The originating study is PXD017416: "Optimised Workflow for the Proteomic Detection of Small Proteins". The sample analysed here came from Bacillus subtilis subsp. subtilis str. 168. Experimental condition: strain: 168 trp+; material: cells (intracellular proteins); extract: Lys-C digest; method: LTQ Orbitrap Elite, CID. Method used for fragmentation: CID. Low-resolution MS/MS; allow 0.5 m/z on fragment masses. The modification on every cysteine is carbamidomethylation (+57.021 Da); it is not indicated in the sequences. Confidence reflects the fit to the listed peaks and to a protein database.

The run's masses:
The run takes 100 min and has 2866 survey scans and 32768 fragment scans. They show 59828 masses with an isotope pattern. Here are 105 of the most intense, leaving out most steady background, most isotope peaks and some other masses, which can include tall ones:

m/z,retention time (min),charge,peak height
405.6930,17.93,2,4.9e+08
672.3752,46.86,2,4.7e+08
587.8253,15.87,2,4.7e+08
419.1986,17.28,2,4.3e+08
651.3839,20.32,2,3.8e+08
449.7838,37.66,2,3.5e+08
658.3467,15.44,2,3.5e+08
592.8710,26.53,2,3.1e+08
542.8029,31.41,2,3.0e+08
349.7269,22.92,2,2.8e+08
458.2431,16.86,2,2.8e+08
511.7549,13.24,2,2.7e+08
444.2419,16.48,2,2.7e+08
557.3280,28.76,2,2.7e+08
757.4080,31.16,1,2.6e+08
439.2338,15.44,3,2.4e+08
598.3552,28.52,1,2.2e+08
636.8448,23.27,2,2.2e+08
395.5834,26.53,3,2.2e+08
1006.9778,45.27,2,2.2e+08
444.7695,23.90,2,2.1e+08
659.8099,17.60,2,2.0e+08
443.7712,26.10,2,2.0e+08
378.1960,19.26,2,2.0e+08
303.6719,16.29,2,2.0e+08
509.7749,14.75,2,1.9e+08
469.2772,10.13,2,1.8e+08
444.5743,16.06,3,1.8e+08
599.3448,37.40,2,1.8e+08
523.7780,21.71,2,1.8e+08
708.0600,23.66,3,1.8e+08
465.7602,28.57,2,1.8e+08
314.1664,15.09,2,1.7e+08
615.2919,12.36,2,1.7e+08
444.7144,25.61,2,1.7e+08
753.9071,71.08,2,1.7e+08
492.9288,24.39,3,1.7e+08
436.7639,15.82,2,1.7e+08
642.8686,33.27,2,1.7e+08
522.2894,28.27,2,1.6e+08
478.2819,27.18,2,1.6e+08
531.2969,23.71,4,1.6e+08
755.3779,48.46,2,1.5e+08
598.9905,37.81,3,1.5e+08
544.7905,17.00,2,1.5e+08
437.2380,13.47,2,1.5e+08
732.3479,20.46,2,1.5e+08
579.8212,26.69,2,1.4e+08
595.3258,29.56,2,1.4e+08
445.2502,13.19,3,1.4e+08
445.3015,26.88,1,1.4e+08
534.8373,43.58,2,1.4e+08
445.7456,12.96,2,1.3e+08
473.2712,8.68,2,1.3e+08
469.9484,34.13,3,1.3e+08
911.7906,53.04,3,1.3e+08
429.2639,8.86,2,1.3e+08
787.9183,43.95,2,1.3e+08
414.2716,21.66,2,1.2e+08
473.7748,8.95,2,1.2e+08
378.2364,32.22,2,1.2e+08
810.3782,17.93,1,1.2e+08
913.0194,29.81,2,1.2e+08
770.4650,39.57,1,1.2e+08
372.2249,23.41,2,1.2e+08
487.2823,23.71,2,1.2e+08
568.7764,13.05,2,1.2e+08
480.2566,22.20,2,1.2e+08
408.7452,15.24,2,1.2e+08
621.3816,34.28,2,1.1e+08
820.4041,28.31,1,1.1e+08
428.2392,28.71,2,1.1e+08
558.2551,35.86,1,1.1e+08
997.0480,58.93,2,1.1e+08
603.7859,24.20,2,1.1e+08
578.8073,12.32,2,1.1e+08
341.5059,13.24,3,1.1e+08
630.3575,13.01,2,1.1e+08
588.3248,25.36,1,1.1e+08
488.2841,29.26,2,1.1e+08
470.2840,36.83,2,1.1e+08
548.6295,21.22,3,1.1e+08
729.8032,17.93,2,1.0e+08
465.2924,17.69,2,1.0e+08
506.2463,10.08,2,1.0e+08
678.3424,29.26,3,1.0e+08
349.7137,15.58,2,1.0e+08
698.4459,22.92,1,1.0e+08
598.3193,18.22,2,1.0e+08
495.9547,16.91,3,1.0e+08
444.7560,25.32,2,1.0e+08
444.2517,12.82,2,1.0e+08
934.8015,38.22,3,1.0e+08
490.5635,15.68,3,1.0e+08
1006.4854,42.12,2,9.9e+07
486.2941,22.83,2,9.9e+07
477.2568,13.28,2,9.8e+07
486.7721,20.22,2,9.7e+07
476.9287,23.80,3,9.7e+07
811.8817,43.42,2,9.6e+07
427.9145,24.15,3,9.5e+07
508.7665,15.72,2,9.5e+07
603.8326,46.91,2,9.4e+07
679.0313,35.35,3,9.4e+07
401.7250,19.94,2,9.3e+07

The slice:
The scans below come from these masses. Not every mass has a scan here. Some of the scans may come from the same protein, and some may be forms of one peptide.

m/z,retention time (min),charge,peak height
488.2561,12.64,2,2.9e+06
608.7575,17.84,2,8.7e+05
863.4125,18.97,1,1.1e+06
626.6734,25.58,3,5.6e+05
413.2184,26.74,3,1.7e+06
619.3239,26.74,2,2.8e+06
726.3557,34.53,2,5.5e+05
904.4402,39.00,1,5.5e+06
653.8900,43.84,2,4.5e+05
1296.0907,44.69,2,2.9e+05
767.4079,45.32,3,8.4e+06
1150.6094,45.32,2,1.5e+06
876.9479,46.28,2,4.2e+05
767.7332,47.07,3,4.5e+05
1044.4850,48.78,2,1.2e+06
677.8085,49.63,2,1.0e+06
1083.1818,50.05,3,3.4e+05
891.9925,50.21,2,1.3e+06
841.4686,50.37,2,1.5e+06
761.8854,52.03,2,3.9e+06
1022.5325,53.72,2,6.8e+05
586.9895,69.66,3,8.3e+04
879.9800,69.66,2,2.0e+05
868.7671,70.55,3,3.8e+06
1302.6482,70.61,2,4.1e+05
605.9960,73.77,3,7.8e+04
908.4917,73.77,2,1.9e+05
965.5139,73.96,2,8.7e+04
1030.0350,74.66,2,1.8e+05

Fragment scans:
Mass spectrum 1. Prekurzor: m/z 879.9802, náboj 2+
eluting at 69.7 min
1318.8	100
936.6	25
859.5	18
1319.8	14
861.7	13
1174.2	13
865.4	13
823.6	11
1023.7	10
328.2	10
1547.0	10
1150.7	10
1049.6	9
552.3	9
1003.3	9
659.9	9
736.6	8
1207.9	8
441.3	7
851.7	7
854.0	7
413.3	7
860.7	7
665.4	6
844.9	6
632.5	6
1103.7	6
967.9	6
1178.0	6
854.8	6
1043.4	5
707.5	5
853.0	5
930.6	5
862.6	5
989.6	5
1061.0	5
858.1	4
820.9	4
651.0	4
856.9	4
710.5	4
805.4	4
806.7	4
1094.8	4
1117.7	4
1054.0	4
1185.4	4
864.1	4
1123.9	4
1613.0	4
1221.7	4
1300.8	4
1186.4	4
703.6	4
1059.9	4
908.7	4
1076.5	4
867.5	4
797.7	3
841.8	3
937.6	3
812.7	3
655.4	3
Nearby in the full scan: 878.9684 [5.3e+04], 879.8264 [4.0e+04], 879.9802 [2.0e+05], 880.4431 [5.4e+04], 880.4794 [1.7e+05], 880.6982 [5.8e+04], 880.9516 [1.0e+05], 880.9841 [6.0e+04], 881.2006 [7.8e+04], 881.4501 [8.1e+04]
Call: IVDLPATLAEALEEFK (secure, 99%)
Protein: Glutamine synthetase (glnA, P12425)
Peak annotations: 328.2 = b_3; 413.3 = a_4; 441.3 = b_4; 552.3 = y_4; 659.9 = y_12²⁺; 665.4 = y_5; 710.5 = b_7; 736.6 = y_6; 823.6 = b_8; 865.4 = y_7; 936.6 = y_8; 937.6 = y_8 isotope; 1023.7 = b_10; 1049.6 = y_9; 1094.8 = b_11; 1150.7 = y_10; 1207.9 = b_12; 1221.7 = y_11; 1300.8 = y_12-H2O; 1318.8 = y_12; 1319.8 = y_12 isotope; 1547.0 = y_14; 1613.0 = b_15

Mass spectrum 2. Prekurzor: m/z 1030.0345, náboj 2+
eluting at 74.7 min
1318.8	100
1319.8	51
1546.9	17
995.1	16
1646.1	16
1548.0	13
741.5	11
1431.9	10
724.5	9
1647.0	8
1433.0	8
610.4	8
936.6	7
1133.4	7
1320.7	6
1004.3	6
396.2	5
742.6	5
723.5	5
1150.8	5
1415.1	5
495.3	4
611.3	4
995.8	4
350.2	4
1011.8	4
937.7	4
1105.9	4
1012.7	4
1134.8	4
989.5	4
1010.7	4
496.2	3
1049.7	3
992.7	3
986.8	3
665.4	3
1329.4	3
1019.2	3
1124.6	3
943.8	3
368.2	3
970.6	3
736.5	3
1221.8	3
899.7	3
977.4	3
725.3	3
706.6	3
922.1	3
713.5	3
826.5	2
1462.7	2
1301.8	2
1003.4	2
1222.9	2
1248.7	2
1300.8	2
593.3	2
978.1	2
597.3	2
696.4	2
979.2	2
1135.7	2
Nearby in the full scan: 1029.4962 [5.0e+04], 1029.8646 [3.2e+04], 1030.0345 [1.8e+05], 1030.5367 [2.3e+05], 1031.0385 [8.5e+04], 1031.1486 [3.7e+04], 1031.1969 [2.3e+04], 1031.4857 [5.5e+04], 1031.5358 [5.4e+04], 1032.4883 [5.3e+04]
Compared with scan 1, the neutral mass is about 300.11 Da heavier. Recurring here: that scan's y_5, y_6, y_8, y_9, y_10, y_11, y_12 and y_14. Moved by the same mass: that scan's b_4 to 741.5 (b_7 here), b_7 to 1010.7 (b_10 here).
Call: ENGIVDLPATLAEALEEFK (secure, 99%)
Protein: Glutamine synthetase (glnA, P12425)
Peak annotations: 610.4 = b_6-H2O; 665.4 = y_5; 713.5 = a_7; 723.5 = b_7-H2O; 724.5 = b_7-NH3; 725.3 = b_7-NH3 isotope; 736.5 = y_6; 741.5 = b_7; 742.6 = b_7 isotope; 936.6 = y_8; 937.7 = y_8 isotope; 992.7 = b_10-H2O; 1010.7 = b_10; 1049.7 = y_9; 1105.9 = b_11-H2O; 1150.8 = y_10; 1221.8 = y_11; 1222.9 = y_11 isotope; 1300.8 = y_12-H2O; 1301.8 = y_12-NH3; 1318.8 = y_12; 1319.8 = y_12 isotope; 1431.9 = y_13; 1433.0 = y_13 isotope; 1546.9 = y_14; 1548.0 = y_14 isotope; 1646.1 = y_15; 1647.0 = y_15 isotope

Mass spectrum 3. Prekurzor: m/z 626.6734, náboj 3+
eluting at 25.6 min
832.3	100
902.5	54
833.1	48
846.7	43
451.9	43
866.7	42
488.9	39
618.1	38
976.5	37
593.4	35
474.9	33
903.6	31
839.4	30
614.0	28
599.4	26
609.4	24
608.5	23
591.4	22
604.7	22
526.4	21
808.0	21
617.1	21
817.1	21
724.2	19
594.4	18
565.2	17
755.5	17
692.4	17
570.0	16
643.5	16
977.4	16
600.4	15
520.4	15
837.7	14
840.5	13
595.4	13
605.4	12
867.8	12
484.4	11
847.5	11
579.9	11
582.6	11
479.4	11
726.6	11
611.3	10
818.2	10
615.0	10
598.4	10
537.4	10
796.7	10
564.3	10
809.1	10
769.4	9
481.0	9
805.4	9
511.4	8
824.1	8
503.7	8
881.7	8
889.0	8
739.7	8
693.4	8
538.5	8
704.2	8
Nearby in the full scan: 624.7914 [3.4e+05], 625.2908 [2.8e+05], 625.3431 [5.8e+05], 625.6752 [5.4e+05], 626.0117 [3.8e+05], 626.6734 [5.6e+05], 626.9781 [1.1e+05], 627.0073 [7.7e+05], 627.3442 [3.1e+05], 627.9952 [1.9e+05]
Call: SVDMIRHHPLVPSYVK (secure, 99%)
Protein: Putative carbonic anhydrase-like protein YbcF (ybcF, O34823)
Peak annotations: 451.9 = y_8²⁺; 488.9 = b_8²⁺; 520.4 = y_9²⁺; 537.4 = b_9²⁺; 593.4 = y_5; 594.4 = y_5 isotope; 643.5 = b_11²⁺; 692.4 = y_6; 693.4 = y_6 isotope; 805.4 = y_7; 817.1 = b_14²⁺; 839.4 = b_7; 840.5 = b_7 isotope; 846.7 = y_14²⁺; 866.7 = b_15²⁺; 902.5 = y_8; 903.6 = y_8 isotope; 976.5 = b_8; 977.4 = b_8 isotope

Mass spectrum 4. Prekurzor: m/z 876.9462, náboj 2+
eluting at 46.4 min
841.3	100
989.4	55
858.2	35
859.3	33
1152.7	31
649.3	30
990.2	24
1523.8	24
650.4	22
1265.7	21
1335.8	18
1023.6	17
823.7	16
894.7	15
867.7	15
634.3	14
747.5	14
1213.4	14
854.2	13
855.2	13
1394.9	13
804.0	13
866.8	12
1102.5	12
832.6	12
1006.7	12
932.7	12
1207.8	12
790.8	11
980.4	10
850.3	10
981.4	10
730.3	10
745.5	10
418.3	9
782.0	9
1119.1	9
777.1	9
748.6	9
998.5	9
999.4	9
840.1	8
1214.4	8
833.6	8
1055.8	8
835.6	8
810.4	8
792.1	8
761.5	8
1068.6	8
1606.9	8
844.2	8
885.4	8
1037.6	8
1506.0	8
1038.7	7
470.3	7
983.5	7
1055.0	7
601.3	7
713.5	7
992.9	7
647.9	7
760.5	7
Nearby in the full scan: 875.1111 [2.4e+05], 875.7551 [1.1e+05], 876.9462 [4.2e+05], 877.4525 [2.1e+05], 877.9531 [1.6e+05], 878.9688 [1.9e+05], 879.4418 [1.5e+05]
Call: TKEEIEQ(deam)FLTDSLAK (secure, 99%)
Protein: Thioredoxin-like protein YtpP (ytpP, O34357)
Peak annotations: 418.3 = y_4; 470.3 = b_4-H2O; 601.3 = b_5; 634.3 = y_6; 713.5 = b_6-NH3; 730.3 = b_6; 747.5 = y_7; 748.6 = y_7 isotope; 804.0 = b_14²⁺; 841.3 = b_7-H2O; 894.7 = y_8; 989.4 = b_8-NH3; 990.2 = b_8-NH3 isotope; 1006.7 = b_8 or y_9-NH3; 1023.6 = y_9; 1102.5 = b_9-NH3; 1152.7 = y_10; 1265.7 = y_11; 1335.8 = b_11; 1394.9 = y_12; 1506.0 = y_13-H2O; 1523.8 = y_13; 1606.9 = b_14

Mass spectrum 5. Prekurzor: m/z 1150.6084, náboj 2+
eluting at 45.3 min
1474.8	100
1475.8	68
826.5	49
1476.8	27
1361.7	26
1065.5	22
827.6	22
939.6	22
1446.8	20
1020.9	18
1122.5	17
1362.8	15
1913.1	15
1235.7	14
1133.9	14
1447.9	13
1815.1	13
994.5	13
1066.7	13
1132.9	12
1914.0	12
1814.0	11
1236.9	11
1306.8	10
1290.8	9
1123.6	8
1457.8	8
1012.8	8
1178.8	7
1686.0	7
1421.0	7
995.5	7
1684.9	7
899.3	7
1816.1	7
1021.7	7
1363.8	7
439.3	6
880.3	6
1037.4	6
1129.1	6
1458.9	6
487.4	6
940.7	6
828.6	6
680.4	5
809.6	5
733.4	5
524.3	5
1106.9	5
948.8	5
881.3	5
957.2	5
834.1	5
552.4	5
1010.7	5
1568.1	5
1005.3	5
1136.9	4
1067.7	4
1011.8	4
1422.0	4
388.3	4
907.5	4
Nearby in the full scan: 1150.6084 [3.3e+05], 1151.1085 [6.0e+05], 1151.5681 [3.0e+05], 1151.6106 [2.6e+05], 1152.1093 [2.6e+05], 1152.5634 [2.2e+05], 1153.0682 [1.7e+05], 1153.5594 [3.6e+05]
Call: MERTTNFNAGPAALPLEVLQK (secure, 99%)
Protein: Phosphoserine aminotransferase (serC, P80862)
Peak annotations: 388.3 = y_3; 487.4 = y_4; 733.4 = b_6; 809.6 = y_7-NH3; 826.5 = y_7; 827.6 = y_7 isotope; 880.3 = b_7; 907.5 = b_17²⁺; 939.6 = y_8; 940.7 = y_8 isotope; 994.5 = b_8; 995.5 = b_8 isotope; 1010.7 = y_9; 1020.9 = y_19²⁺; 1065.5 = b_9; 1066.7 = b_9 isotope; 1122.5 = b_10; 1123.6 = b_10 isotope; 1178.8 = y_11; 1235.7 = y_12; 1236.9 = y_12 isotope; 1290.8 = b_12; 1306.8 = y_13; 1361.7 = b_13; 1362.8 = b_13 isotope; 1421.0 = y_14; 1422.0 = y_14 isotope; 1446.8 = a_14; 1457.8 = b_14-NH3; 1458.9 = b_14-NH3 isotope; 1474.8 = b_14; 1475.8 = b_14 isotope; 1568.1 = y_15; 1684.9 = b_16; 1686.0 = b_16 isotope; 1814.0 = b_17; 1815.1 = b_17 isotope; 1913.1 = b_18; 1914.0 = b_18 isotope

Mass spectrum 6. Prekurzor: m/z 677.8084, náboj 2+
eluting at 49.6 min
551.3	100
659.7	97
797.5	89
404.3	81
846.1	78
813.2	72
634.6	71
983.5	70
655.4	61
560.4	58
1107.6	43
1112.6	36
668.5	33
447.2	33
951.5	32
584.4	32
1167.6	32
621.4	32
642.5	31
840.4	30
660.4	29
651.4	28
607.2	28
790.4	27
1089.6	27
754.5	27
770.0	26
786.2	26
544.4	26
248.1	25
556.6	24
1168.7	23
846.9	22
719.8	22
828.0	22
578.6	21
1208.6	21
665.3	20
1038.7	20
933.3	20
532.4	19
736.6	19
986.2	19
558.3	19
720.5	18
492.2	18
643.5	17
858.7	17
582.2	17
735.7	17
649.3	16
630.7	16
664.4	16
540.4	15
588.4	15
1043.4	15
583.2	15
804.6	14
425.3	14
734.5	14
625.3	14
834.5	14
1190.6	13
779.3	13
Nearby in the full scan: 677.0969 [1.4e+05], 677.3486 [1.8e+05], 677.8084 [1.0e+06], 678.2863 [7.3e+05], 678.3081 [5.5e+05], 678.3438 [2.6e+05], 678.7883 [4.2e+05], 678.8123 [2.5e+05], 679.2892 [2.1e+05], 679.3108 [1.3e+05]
Call: EIEWDMFRTQ (secure, 99%)
Protein: Glutamine synthetase (glnA, P12425)
Peak annotations: 248.1 = y_2; 404.3 = y_3; 492.2 = y_7²⁺; 540.4 = b_4-H2O; 551.3 = y_4; 558.3 = b_4; 655.4 = b_5-H2O; 664.4 = y_5-H2O; 665.3 = y_5-NH3; 797.5 = y_6; 951.5 = b_7; 983.5 = y_7; 1089.6 = b_8-H2O; 1107.6 = b_8; 1112.6 = y_8; 1190.6 = b_9-H2O; 1208.6 = b_9

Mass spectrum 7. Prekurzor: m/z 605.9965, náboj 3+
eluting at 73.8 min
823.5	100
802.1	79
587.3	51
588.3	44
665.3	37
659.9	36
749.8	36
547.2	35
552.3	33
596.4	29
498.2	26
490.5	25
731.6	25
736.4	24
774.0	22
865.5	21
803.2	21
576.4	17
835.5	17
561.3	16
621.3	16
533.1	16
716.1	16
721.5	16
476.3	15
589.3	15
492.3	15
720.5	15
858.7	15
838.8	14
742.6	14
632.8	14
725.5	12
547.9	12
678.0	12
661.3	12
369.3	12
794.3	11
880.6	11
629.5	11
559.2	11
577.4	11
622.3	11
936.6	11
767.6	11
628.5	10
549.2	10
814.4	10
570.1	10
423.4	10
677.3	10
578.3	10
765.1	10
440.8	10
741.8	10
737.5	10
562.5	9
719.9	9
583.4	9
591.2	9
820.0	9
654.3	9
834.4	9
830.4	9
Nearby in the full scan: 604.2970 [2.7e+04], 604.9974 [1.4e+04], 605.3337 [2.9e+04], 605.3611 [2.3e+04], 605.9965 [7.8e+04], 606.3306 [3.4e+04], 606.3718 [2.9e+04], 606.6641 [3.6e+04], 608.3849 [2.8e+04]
Compared with scan 1, the neutral mass is about 57.02 Da heavier. The peaks in common include scan 1's y_4, y_5, y_6, y_7, y_8 and y_12²⁺. Moved by the same mass: scan 1's b_4 to 498.2 (b_5 here), b_7 to 767.6 (b_8 here), b_8 to 880.6 (b_9 here).
Call: GIVDLPATLAEALEEFK (secure, 99%)
Protein: Glutamine synthetase (glnA, P12425)
Peak annotations: 423.4 = y_3; 440.8 = b_9²⁺; 476.3 = b_10²⁺; 498.2 = b_5; 552.3 = y_4; 632.8 = b_13²⁺; 659.9 = y_12²⁺; 665.3 = y_5; 736.4 = y_6; 737.5 = y_6 isotope; 767.6 = b_8; 774.0 = y_14²⁺; 823.5 = y_15²⁺; 835.5 = b_16²⁺; 865.5 = y_7; 880.6 = b_9; 936.6 = y_8

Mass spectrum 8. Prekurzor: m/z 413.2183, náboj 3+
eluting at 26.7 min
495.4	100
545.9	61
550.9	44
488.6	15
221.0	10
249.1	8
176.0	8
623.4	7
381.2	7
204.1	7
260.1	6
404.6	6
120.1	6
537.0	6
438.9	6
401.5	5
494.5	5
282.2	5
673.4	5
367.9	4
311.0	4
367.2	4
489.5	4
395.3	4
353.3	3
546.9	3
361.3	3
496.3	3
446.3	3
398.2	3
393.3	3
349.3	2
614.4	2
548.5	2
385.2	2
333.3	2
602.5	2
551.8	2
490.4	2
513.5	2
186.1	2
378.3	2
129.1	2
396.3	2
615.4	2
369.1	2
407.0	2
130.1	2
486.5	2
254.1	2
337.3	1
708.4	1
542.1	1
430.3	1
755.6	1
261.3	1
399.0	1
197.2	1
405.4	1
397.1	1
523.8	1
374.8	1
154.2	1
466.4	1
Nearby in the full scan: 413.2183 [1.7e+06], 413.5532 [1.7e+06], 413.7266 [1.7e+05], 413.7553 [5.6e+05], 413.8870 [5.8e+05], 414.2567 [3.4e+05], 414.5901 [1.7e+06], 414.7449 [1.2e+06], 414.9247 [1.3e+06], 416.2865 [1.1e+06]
Call: FTLRDDELTK (secure, 98%)
Protein: Phosphoserine aminotransferase (serC, P80862)
Peak annotations: 221.0 = a_2; 249.1 = b_2; 361.3 = y_3; 495.4 = y_8²⁺; 545.9 = y_9²⁺

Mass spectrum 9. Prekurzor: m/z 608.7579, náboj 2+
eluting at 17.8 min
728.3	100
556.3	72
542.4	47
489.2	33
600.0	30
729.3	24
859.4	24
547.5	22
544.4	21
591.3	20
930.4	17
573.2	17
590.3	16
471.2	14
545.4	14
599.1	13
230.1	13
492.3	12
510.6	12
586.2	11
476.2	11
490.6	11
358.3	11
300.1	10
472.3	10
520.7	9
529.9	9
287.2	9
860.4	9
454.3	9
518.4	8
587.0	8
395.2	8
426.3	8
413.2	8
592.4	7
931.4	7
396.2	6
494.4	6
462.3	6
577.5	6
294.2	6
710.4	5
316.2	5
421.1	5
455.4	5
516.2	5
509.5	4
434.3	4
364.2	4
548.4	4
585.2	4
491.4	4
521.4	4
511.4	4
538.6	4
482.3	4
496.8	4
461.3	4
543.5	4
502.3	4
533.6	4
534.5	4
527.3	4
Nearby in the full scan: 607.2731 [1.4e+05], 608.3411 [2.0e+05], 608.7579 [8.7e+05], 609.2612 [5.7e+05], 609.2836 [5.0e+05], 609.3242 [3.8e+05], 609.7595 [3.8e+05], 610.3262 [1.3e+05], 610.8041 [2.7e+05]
Call: TGQAMPDHCLS (secure, 99%)
Protein: Putative carbonic anhydrase-like protein YbcF (ybcF, O34823)
Peak annotations: 287.2 = b_3; 316.2 = y_5²⁺; 358.3 = b_4; 471.2 = b_5-H2O; 489.2 = b_5; 516.2 = y_4; 529.9 = y_9²⁺; 556.3 = b_10²⁺; 586.2 = b_6; 600.0 = prec-H2O²⁺; 710.4 = y_6-H2O; 728.3 = y_6; 729.3 = y_6 isotope; 859.4 = y_7; 860.4 = y_7 isotope; 930.4 = y_8; 931.4 = y_8 isotope

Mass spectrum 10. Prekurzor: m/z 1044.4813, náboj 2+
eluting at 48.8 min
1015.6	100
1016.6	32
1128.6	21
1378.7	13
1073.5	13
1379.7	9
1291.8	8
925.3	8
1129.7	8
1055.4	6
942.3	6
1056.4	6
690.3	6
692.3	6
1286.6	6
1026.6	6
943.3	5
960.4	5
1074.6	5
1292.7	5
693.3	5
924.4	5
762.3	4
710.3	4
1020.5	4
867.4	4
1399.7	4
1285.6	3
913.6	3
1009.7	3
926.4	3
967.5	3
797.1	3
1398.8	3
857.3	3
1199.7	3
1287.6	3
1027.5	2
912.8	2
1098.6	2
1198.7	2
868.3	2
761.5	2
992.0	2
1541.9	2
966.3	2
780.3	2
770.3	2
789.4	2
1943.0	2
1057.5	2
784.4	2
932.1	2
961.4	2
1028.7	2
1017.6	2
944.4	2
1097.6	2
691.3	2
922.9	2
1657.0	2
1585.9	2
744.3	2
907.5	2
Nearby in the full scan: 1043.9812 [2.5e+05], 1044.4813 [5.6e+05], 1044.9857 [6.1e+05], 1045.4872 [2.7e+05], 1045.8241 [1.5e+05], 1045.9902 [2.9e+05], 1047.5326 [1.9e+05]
Call: SETDNYSYIPEVDLTDVK (probable, 90%)
Protein: Phosphoserine aminotransferase (serC, P80862)
Peak annotations: 690.3 = y_6; 691.3 = y_6 isotope; 692.3 = b_6-H2O; 710.3 = b_6; 780.3 = b_7-NH3; 789.4 = y_7; 960.4 = b_8; 961.4 = b_8 isotope; 1015.6 = y_9; 1016.6 = y_9 isotope; 1055.4 = b_9-H2O; 1073.5 = b_9; 1074.6 = b_9 isotope; 1128.6 = y_10; 1129.7 = y_10 isotope; 1291.8 = y_11; 1292.7 = y_11 isotope; 1378.7 = y_12; 1379.7 = y_12 isotope; 1398.8 = b_12; 1541.9 = y_13

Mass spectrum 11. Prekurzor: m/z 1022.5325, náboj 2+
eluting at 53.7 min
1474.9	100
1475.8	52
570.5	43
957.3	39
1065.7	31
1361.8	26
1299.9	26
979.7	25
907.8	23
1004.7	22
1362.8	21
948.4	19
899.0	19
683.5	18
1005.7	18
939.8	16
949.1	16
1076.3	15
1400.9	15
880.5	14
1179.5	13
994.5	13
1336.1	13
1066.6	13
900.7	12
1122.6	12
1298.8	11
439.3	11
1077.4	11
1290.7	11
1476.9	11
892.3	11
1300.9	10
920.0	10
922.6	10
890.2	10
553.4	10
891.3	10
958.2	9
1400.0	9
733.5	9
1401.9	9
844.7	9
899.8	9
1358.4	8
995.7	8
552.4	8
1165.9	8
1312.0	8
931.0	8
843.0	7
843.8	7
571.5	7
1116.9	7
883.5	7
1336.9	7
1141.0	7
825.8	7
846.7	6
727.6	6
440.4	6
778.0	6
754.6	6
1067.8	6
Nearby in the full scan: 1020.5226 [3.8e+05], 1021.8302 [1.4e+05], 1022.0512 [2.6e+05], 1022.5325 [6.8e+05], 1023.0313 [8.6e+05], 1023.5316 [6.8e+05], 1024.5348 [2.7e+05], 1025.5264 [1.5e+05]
Compared with scan 5, this peptide measures about 256.15 Da lighter. Recurring here: that scan's b_7, b_8, b_9, b_10, b_12, b_13, b_14 and b_17²⁺. Shifted by that mass: that scan's y_7 to 570.5 (y_5 here), y_8 to 683.5 (y_6 here), y_9 to 754.6 (y_7 here), y_11 to 922.6 (y_9 here), y_12 to 979.7 (y_10 here).
Call: MERTTNFNAGPAALPLEVL (secure, 99%)
Protein: Phosphoserine aminotransferase (serC, P80862)
Peak annotations: 552.4 = y_5-H2O; 570.5 = y_5; 571.5 = y_5 isotope; 683.5 = y_6; 733.5 = b_6; 754.6 = y_7; 825.8 = y_8; 880.5 = b_7; 907.8 = b_17²⁺; 922.6 = y_9; 957.3 = y_18²⁺ or b_18²⁺; 979.7 = y_10; 994.5 = b_8; 995.7 = b_8 isotope; 1065.7 = b_9; 1066.6 = b_9 isotope; 1122.6 = b_10; 1290.7 = b_12; 1312.0 = y_13; 1361.8 = b_13; 1362.8 = b_13 isotope; 1474.9 = b_14; 1475.8 = b_14 isotope

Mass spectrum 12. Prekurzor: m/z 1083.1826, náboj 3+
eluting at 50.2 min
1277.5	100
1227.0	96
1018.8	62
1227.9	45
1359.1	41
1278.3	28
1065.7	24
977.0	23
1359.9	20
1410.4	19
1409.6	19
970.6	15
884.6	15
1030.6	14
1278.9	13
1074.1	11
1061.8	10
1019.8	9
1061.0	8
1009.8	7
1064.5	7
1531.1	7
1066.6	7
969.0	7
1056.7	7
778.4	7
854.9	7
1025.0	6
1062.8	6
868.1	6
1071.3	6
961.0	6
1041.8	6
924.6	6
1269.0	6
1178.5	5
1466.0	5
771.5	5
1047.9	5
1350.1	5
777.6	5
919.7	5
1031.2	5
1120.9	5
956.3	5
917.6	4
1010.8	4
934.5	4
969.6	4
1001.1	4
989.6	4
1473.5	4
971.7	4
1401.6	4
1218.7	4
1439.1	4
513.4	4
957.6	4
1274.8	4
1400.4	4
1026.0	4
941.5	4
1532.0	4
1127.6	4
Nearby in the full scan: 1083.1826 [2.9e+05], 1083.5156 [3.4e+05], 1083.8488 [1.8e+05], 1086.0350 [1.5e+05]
Call: WNQTYTPDDYVYEISQ(deam)DNSLSNVPLRK isolated at M+1 (uncertain, 50%); or WN(deam)QTYTPDDYVYEISQ(deam)DNSLSNVPLRK (outside chance, 15%); or WN(deam)QTYTPDDYVYEISQDNSLSNVPLRK isolated at M+1 (outside chance, 10%); or WNQ(deam)TYTPDDYVYEISQ(deam)DNSLSNVPLRK (outside chance, 5%); or another sequence or form (outside chance, 20%)
Protein: a variant or close relative of D-alanyl-D-alanine carboxypeptidase DacA (dacA, P08750), if the peptide is right
Peak annotations under the best match: 513.4 = y_4; 977.0 = y_25-H2O³⁺; 1127.6 = y_10; 1178.5 = y_20²⁺; 1227.0 = y_21²⁺; 1277.5 = y_22²⁺; 1359.1 = y_23²⁺; 1409.6 = y_24²⁺

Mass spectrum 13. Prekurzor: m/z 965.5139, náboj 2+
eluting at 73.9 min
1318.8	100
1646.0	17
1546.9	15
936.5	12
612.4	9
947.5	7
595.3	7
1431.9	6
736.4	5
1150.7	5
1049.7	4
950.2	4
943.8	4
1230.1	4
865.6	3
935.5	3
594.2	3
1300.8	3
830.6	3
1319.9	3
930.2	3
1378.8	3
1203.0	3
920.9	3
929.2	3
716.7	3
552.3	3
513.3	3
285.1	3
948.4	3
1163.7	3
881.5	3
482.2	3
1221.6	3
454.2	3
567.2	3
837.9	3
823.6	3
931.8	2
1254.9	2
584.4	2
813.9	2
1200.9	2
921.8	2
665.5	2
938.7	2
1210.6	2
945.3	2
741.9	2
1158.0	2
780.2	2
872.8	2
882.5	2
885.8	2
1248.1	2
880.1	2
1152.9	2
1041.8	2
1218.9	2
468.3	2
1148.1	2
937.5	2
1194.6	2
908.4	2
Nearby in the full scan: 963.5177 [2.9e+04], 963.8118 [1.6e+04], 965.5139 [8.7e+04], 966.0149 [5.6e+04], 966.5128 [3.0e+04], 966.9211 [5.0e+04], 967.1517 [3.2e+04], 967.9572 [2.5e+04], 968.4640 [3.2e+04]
Against scan 7, the neutral mass is about 114.05 Da heavier. Recurring here: scan 7's y_4, y_5, y_6, y_7, y_8 and y_15²⁺. Moved by the same mass, divided by the ion's charge: that scan's b_5 to 612.4 (b_6 here), b_8 to 881.5 (b_9 here), y_12²⁺ to 716.7 (y_13²⁺ here).
Call: NGIVDLPATLAEALEEFK (secure, 99%)
Protein: Glutamine synthetase (glnA, P12425)
Peak annotations: 285.1 = b_3; 482.2 = b_5-NH3; 552.3 = y_4; 584.4 = a_6; 612.4 = b_6; 665.5 = y_5; 716.7 = y_13²⁺; 736.4 = y_6; 823.6 = y_15²⁺; 865.6 = y_7; 880.1 = y_16²⁺; 881.5 = b_9; 936.5 = y_8; 937.5 = y_8 isotope; 1049.7 = y_9; 1150.7 = y_10; 1194.6 = b_12; 1300.8 = y_12-H2O; 1318.8 = y_12; 1319.9 = y_12 isotope; 1378.8 = b_14; 1431.9 = y_13; 1546.9 = y_14; 1646.0 = y_15

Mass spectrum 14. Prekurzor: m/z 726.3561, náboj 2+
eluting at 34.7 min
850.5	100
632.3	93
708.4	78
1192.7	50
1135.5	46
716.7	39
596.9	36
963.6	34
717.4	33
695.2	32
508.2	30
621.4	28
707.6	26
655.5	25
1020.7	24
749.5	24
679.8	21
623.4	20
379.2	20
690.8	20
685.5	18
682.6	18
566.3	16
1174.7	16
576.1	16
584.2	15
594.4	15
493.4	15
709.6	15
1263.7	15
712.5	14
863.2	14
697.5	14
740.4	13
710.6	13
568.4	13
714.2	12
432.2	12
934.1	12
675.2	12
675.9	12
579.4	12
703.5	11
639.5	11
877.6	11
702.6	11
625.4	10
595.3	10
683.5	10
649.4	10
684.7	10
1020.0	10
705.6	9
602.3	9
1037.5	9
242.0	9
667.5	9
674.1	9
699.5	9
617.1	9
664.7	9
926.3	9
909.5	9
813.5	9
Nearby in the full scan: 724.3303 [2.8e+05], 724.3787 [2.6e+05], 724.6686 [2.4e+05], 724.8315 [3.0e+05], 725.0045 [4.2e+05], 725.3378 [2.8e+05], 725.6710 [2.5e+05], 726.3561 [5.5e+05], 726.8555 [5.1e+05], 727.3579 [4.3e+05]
Call: TSAGN(deam)GLTQLETMK (secure, 99%)
Protein: Putative carbonic anhydrase-like protein YbcF (ybcF, O34823)
Peak annotations: 379.2 = y_3; 432.2 = b_5; 508.2 = y_4; 568.4 = y_10²⁺; 596.9 = y_11²⁺; 602.3 = b_7; 621.4 = y_5; 632.3 = y_12²⁺; 675.9 = y_13²⁺; 703.5 = b_8; 749.5 = y_6; 813.5 = b_9-H2O; 850.5 = y_7; 963.6 = y_8; 1020.7 = y_9; 1135.5 = y_10; 1174.7 = b_12; 1192.7 = y_11; 1263.7 = y_12

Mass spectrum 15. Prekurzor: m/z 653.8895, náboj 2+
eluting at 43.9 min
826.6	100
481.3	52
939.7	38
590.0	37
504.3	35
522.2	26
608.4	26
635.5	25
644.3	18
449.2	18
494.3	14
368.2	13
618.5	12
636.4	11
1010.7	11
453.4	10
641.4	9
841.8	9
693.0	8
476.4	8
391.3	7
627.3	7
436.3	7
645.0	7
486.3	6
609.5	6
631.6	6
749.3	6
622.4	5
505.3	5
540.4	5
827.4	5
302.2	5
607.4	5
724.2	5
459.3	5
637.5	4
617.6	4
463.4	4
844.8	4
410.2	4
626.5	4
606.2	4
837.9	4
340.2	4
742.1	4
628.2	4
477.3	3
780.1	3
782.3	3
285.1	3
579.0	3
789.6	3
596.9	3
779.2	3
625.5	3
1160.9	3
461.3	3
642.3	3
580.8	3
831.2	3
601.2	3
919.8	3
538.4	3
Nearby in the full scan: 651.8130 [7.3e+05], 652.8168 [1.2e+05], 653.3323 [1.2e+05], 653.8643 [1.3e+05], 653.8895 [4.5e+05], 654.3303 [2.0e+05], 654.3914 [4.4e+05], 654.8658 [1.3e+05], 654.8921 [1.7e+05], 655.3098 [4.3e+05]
Relative to scan 5, the neutral mass is about 993.44 Da lighter. Recurring here: that scan's y_7, y_8 and y_9. Moved by the same mass: that scan's b_13 to 368.2 (b_5 here), b_14 to 481.3 (b_6 here).
Call: AGPAALPLEVLQK (secure, 99%)
Protein: Phosphoserine aminotransferase (serC, P80862)
Peak annotations: 340.2 = a_5; 368.2 = b_5; 453.4 = a_6; 481.3 = b_6; 590.0 = y_11²⁺; 618.5 = y_12²⁺; 645.0 = prec-H2O²⁺; 826.6 = y_7; 827.4 = y_7 isotope; 939.7 = y_8; 1010.7 = y_9

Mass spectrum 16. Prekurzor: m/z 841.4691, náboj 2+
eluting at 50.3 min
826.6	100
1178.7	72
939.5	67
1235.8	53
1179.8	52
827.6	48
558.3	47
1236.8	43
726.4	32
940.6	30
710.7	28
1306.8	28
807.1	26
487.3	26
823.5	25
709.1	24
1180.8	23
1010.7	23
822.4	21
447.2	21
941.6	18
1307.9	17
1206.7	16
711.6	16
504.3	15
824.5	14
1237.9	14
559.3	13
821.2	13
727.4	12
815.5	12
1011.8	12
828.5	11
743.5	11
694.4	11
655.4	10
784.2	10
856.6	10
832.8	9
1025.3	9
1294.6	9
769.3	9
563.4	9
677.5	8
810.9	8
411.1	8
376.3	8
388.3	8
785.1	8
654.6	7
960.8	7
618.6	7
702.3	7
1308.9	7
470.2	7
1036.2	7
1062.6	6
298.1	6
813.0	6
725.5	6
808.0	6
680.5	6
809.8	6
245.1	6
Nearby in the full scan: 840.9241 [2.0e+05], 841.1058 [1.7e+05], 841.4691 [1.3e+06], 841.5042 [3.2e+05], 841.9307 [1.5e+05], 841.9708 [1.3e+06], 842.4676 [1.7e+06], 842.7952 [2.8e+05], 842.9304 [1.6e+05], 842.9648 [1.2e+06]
Against scan 15, this peptide measures about 375.16 Da heavier. Shared peaks include scan 15's y_7, y_8, y_9 and y_12²⁺. Shifted by that mass: that scan's b_5 to 743.5 (b_8 here), b_6 to 856.6 (b_9 here).
Call: NFNAGPAALPLEVLQK (secure, 99%)
Protein: Phosphoserine aminotransferase (serC, P80862)
Peak annotations: 245.1 = b_2-NH3; 376.3 = b_3; 388.3 = y_3; 447.2 = b_4; 487.3 = y_4 or b_5-NH3; 504.3 = b_5; 618.6 = y_12²⁺; 655.4 = b_7-NH3; 725.5 = b_8-H2O; 726.4 = b_8-NH3; 727.4 = b_8-NH3 isotope; 743.5 = b_8; 826.6 = y_7; 827.6 = y_7 isotope; 832.8 = prec-H2O²⁺; 856.6 = b_9; 939.5 = y_8; 940.6 = y_8 isotope; 1010.7 = y_9; 1011.8 = y_9 isotope; 1178.7 = y_11; 1179.8 = y_11 isotope; 1235.8 = y_12; 1236.8 = y_12 isotope; 1294.6 = b_13; 1306.8 = y_13; 1307.9 = y_13 isotope

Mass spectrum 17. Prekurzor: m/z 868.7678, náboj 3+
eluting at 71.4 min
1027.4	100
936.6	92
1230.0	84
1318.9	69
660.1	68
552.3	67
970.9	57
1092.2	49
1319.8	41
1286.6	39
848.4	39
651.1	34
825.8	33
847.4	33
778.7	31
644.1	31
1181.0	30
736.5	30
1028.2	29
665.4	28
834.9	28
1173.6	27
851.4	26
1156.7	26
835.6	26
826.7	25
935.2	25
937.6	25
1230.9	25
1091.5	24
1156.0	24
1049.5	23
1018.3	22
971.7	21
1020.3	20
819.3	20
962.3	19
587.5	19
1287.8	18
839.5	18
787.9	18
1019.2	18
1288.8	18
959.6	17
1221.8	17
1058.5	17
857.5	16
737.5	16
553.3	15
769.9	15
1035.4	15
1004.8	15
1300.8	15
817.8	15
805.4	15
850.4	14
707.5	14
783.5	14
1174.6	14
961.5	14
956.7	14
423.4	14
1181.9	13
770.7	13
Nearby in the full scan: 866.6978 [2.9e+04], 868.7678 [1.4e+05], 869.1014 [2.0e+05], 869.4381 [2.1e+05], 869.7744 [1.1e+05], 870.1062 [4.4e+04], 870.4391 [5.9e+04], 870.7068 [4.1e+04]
Compared with scan 2, the neutral mass is about 545.23 Da heavier. Shared peaks include that scan's y_5, y_6, y_8, y_9, y_11 and y_12. Moved by the same mass: scan 2's b_7 to 1286.6 (b_11 here).
Call: EERMENGIVDLPATLAEALEEFK (secure, 99%)
Protein: Glutamine synthetase (glnA, P12425)
Peak annotations: 423.4 = y_3; 552.3 = y_4; 553.3 = y_4 isotope; 587.5 = b_10²⁺; 644.1 = b_11²⁺; 660.1 = y_12²⁺; 665.4 = y_5; 736.5 = y_6; 737.5 = y_6 isotope; 778.7 = b_14²⁺; 825.8 = y_22³⁺ or b_15-H2O²⁺; 834.9 = b_15²⁺; 935.2 = b_17²⁺; 936.6 = y_8; 937.6 = y_8 isotope; 959.6 = b_8; 970.9 = b_18²⁺; 1018.3 = b_19-H2O²⁺; 1027.4 = b_19²⁺; 1049.5 = y_9; 1058.5 = b_9; 1091.5 = b_20²⁺; 1156.0 = b_21²⁺; 1173.6 = b_10 or y_21²⁺; 1221.8 = y_11; 1230.0 = b_22²⁺; 1286.6 = b_11; 1287.8 = b_11 isotope; 1318.9 = y_12; 1319.8 = y_12 isotope

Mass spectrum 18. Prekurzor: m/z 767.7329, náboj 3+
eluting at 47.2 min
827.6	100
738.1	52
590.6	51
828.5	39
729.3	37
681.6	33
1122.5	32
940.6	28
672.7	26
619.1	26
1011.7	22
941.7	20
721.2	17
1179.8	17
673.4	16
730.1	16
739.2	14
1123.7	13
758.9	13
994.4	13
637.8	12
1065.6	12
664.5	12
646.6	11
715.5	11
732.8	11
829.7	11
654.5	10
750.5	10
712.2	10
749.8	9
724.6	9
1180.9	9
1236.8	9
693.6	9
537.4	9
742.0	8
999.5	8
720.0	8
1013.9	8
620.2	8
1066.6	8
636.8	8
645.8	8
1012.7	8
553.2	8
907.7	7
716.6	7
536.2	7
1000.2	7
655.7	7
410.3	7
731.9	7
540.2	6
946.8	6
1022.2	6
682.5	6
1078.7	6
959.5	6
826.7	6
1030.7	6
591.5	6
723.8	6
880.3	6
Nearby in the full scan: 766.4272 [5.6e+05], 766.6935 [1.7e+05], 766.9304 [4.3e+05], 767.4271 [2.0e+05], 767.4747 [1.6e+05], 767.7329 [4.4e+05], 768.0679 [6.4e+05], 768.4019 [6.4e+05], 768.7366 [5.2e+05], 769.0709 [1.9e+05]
Compared with scan 5, the neutral mass is about 0.97 Da heavier. Shared peaks include that scan's b_7, b_8, b_9, b_10 and b_17²⁺.
Call: MERTTNFNAGPAALPLEVLQ(deam)K (probable, 85%); or another sequence or form (outside chance, 15%)
Protein: Phosphoserine aminotransferase (serC, P80862)
Peak annotations: 590.6 = y_11²⁺; 619.1 = y_12²⁺; 636.8 = b_12-H2O²⁺; 654.5 = y_13²⁺; 681.6 = b_13²⁺; 729.3 = b_14-H2O²⁺ or b_14-NH3²⁺; 738.1 = b_14²⁺; 827.6 = y_7; 828.5 = y_7 isotope; 880.3 = b_7; 907.7 = b_17²⁺; 940.6 = y_8; 941.7 = y_8 isotope; 994.4 = b_8; 1011.7 = y_9; 1012.7 = y_9 isotope; 1013.9 = b_19²⁺; 1065.6 = b_9; 1066.6 = b_9 isotope; 1122.5 = b_10; 1123.7 = b_10 isotope; 1179.8 = y_11; 1180.9 = y_11 isotope; 1236.8 = y_12

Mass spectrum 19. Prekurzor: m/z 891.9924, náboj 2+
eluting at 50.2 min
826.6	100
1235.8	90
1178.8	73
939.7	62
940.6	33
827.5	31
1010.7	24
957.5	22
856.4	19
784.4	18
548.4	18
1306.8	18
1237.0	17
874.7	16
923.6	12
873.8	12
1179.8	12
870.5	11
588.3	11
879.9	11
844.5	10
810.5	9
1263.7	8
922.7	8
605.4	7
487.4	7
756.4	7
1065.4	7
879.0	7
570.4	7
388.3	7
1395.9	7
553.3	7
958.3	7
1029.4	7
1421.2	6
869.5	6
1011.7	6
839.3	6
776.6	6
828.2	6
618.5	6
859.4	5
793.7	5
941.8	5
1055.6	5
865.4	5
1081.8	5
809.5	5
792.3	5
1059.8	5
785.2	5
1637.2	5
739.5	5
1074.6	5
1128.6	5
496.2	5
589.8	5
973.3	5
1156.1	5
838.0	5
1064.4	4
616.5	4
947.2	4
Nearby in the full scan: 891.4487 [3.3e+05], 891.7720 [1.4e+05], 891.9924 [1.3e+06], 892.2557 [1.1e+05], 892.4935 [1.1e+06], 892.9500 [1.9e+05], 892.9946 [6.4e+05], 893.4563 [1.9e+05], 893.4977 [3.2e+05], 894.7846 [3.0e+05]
Against scan 16, the neutral mass is about 101.05 Da heavier. Shared peaks include scan 16's y_3, y_7, y_8, y_9, y_11, y_12, y_12²⁺ and y_13. Moved by the same mass: scan 16's b_4 to 548.4 (b_5 here), b_5 to 605.4 (b_6 here), b_8 to 844.5 (b_9 here), b_9 to 957.5 (b_10 here), b_13 to 1395.9 (b_14 here).
Call: TNFNAGPAALPLEVLQK (secure, 99%)
Protein: Phosphoserine aminotransferase (serC, P80862)
Peak annotations: 388.3 = y_3; 487.4 = y_4; 548.4 = b_5; 588.3 = b_6-NH3; 605.4 = b_6; 616.5 = y_5; 618.5 = y_12²⁺; 756.4 = b_8-NH3; 784.4 = y_15²⁺; 809.5 = y_7-NH3; 826.6 = y_7; 827.5 = y_7 isotope; 844.5 = b_9; 922.7 = y_8-NH3; 939.7 = y_8; 940.6 = y_8 isotope; 957.5 = b_10; 1010.7 = y_9; 1011.7 = y_9 isotope; 1081.8 = y_10; 1178.8 = y_11; 1179.8 = y_11 isotope; 1235.8 = y_12; 1237.0 = y_12 isotope; 1306.8 = y_13; 1395.9 = b_14

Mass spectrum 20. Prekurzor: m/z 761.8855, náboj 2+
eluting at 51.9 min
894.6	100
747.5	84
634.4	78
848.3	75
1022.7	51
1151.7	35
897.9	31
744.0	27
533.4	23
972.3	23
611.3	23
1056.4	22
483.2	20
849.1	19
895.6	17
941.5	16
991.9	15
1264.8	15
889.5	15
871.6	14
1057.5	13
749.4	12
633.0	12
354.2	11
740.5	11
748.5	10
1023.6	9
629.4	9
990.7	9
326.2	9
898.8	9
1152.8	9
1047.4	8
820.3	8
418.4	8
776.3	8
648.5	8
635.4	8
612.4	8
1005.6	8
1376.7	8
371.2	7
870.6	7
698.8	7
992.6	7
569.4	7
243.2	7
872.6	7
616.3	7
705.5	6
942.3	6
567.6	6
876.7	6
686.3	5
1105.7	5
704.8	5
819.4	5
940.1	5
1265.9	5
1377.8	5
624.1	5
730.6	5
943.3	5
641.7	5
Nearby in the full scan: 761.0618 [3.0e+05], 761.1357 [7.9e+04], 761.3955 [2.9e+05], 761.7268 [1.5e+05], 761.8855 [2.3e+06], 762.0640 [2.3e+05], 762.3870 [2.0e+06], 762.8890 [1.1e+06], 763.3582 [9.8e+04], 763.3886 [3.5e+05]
Relative to scan 4, this peptide measures about 230.12 Da lighter. Shared peaks include scan 4's y_4, y_6, y_7 and y_8. Moved by the same mass: scan 4's b_11 to 1105.7 (b_9 here), b_14 to 1376.7 (b_12 here).
Call: EEIEQFLTDSLAK (secure, 99%)
Protein: Thioredoxin-like protein YtpP (ytpP, O34357)
Peak annotations: 354.2 = b_3-H2O; 418.4 = y_4; 483.2 = b_4-H2O; 533.4 = y_5; 567.6 = y_10-H2O²⁺; 611.3 = b_5-H2O; 624.1 = y_11-H2O²⁺; 629.4 = b_5; 633.0 = y_11²⁺; 634.4 = y_6; 635.4 = y_6 isotope; 730.6 = y_7-NH3; 747.5 = y_7; 748.5 = y_7 isotope; 776.3 = b_6; 871.6 = b_7-H2O; 876.7 = y_8-H2O; 889.5 = b_7; 894.6 = y_8; 895.6 = y_8 isotope; 990.7 = b_8; 1005.6 = y_9-NH3; 1022.7 = y_9; 1023.6 = y_9 isotope; 1105.7 = b_9; 1151.7 = y_10; 1152.8 = y_10 isotope; 1264.8 = y_11; 1265.9 = y_11 isotope; 1376.7 = b_12; 1377.8 = b_12 isotope

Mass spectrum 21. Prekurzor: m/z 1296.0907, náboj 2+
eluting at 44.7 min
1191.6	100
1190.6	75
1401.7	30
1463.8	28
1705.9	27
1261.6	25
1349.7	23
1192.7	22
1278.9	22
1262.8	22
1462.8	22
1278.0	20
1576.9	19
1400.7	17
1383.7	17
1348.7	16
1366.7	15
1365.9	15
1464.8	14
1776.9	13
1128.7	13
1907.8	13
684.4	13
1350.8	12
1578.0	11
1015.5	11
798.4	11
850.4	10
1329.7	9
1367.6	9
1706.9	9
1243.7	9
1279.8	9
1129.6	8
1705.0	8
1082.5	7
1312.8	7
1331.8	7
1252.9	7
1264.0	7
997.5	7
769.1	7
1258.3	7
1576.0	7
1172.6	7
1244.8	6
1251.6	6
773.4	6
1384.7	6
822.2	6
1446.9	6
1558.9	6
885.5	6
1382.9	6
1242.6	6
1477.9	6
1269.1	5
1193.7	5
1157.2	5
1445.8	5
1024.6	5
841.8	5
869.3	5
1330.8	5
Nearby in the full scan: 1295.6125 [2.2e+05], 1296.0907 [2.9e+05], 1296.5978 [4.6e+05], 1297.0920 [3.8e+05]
Call: ALDQANAMAELN(deam)SAPQDDMADLSAK (favoured, 75%); or ALDQANAMAELNSAPQ(deam)DDMADLSAK (outside chance, 5%); or another sequence or form (outside chance, 20%)
Protein: Phage shock protein A homolog (ydjF, P54617), if the peptide is right
Peak annotations under the best match: 684.4 = b_7; 798.4 = b_8-NH3; 850.4 = y_8; 869.3 = b_9-NH3; 997.5 = b_10-H2O; 1015.5 = b_10; 1082.5 = y_21²⁺; 1128.7 = b_11; 1129.6 = b_11 isotope; 1172.6 = y_11-H2O; 1190.6 = y_11; 1243.7 = b_12; 1261.6 = y_12; 1262.8 = y_12 isotope; 1312.8 = b_13-H2O; 1331.8 = y_13-NH3; 1348.7 = y_13; 1383.7 = b_14-H2O; 1401.7 = b_14; 1445.8 = y_14-H2O; 1446.9 = y_14-NH3; 1463.8 = y_14; 1464.8 = y_14 isotope; 1558.9 = y_15-H2O; 1576.9 = y_15; 1578.0 = y_15 isotope; 1705.9 = y_16; 1706.9 = y_16 isotope; 1776.9 = y_17; 1907.8 = y_18

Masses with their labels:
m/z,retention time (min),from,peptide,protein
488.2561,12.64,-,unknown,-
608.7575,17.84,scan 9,TGQAMPDHCLS,ybcF
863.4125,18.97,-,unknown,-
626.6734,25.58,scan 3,SVDMIRHHPLVPSYVK,ybcF
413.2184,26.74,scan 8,FTLRDDELTK,serC
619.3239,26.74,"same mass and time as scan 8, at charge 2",FTLRDDELTK,serC
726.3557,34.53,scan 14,TSAGN(deam)GLTQLETMK,ybcF
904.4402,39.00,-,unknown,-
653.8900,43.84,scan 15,AGPAALPLEVLQK,serC
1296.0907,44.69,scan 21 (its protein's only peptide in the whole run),ALDQANAMAELN(deam)SAPQDDMADLSAK (uncertain),"ydjF, if the peptide is right (rests on one peptide)"
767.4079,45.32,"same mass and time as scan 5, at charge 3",MERTTNFNAGPAALPLEVLQK,serC
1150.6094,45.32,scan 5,MERTTNFNAGPAALPLEVLQK,serC
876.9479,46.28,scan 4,TKEEIEQ(deam)FLTDSLAK,ytpP
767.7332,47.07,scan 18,MERTTNFNAGPAALPLEVLQ(deam)K,serC
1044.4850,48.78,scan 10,SETDNYSYIPEVDLTDVK,serC
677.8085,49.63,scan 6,EIEWDMFRTQ,glnA
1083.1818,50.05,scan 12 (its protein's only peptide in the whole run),WNQTYTPDDYVYEISQ(deam)DNSLSNVPLRK isolated at M+1 (only a guess),"a variant or close relative of dacA, if the peptide is right (rests on one peptide)"
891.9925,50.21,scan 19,TNFNAGPAALPLEVLQK,serC
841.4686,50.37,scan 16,NFNAGPAALPLEVLQK,serC
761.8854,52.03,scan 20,EEIEQFLTDSLAK,ytpP
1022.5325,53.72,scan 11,MERTTNFNAGPAALPLEVL,serC
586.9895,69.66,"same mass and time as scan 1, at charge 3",IVDLPATLAEALEEFK,glnA
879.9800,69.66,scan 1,IVDLPATLAEALEEFK,glnA
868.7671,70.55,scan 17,EERMENGIVDLPATLAEALEEFK,glnA
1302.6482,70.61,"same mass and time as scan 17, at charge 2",EERMENGIVDLPATLAEALEEFK,glnA
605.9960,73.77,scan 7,GIVDLPATLAEALEEFK,glnA
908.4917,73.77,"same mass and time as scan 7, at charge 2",GIVDLPATLAEALEEFK,glnA
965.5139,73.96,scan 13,NGIVDLPATLAEALEEFK,glnA
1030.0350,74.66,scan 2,ENGIVDLPATLAEALEEFK,glnA

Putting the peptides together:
- Scans 1, 2, 6, 7, 13 and 17: 6 peptides of Glutamine synthetase (glnA, P12425). These scans cover residues 378-400 and 422-431 of its 444 residues.
- Scans 3, 9 and 14: 3 peptides of Putative carbonic anhydrase-like protein YbcF (ybcF, O34823). These scans cover residues 77-90, 127-142 and 165-175 of its 175 residues.
- Scans 4 and 20: 2 peptides of Thioredoxin-like protein YtpP (ytpP, O34357). These scans cover residues 92-106 of its 107 residues.
- Scans 5, 8, 10, 11, 15, 16, 18 and 19: 7 peptides of Phosphoserine aminotransferase (serC, P80862). These scans cover residues 1-21, 122-139 and 299-308 of its 359 residues.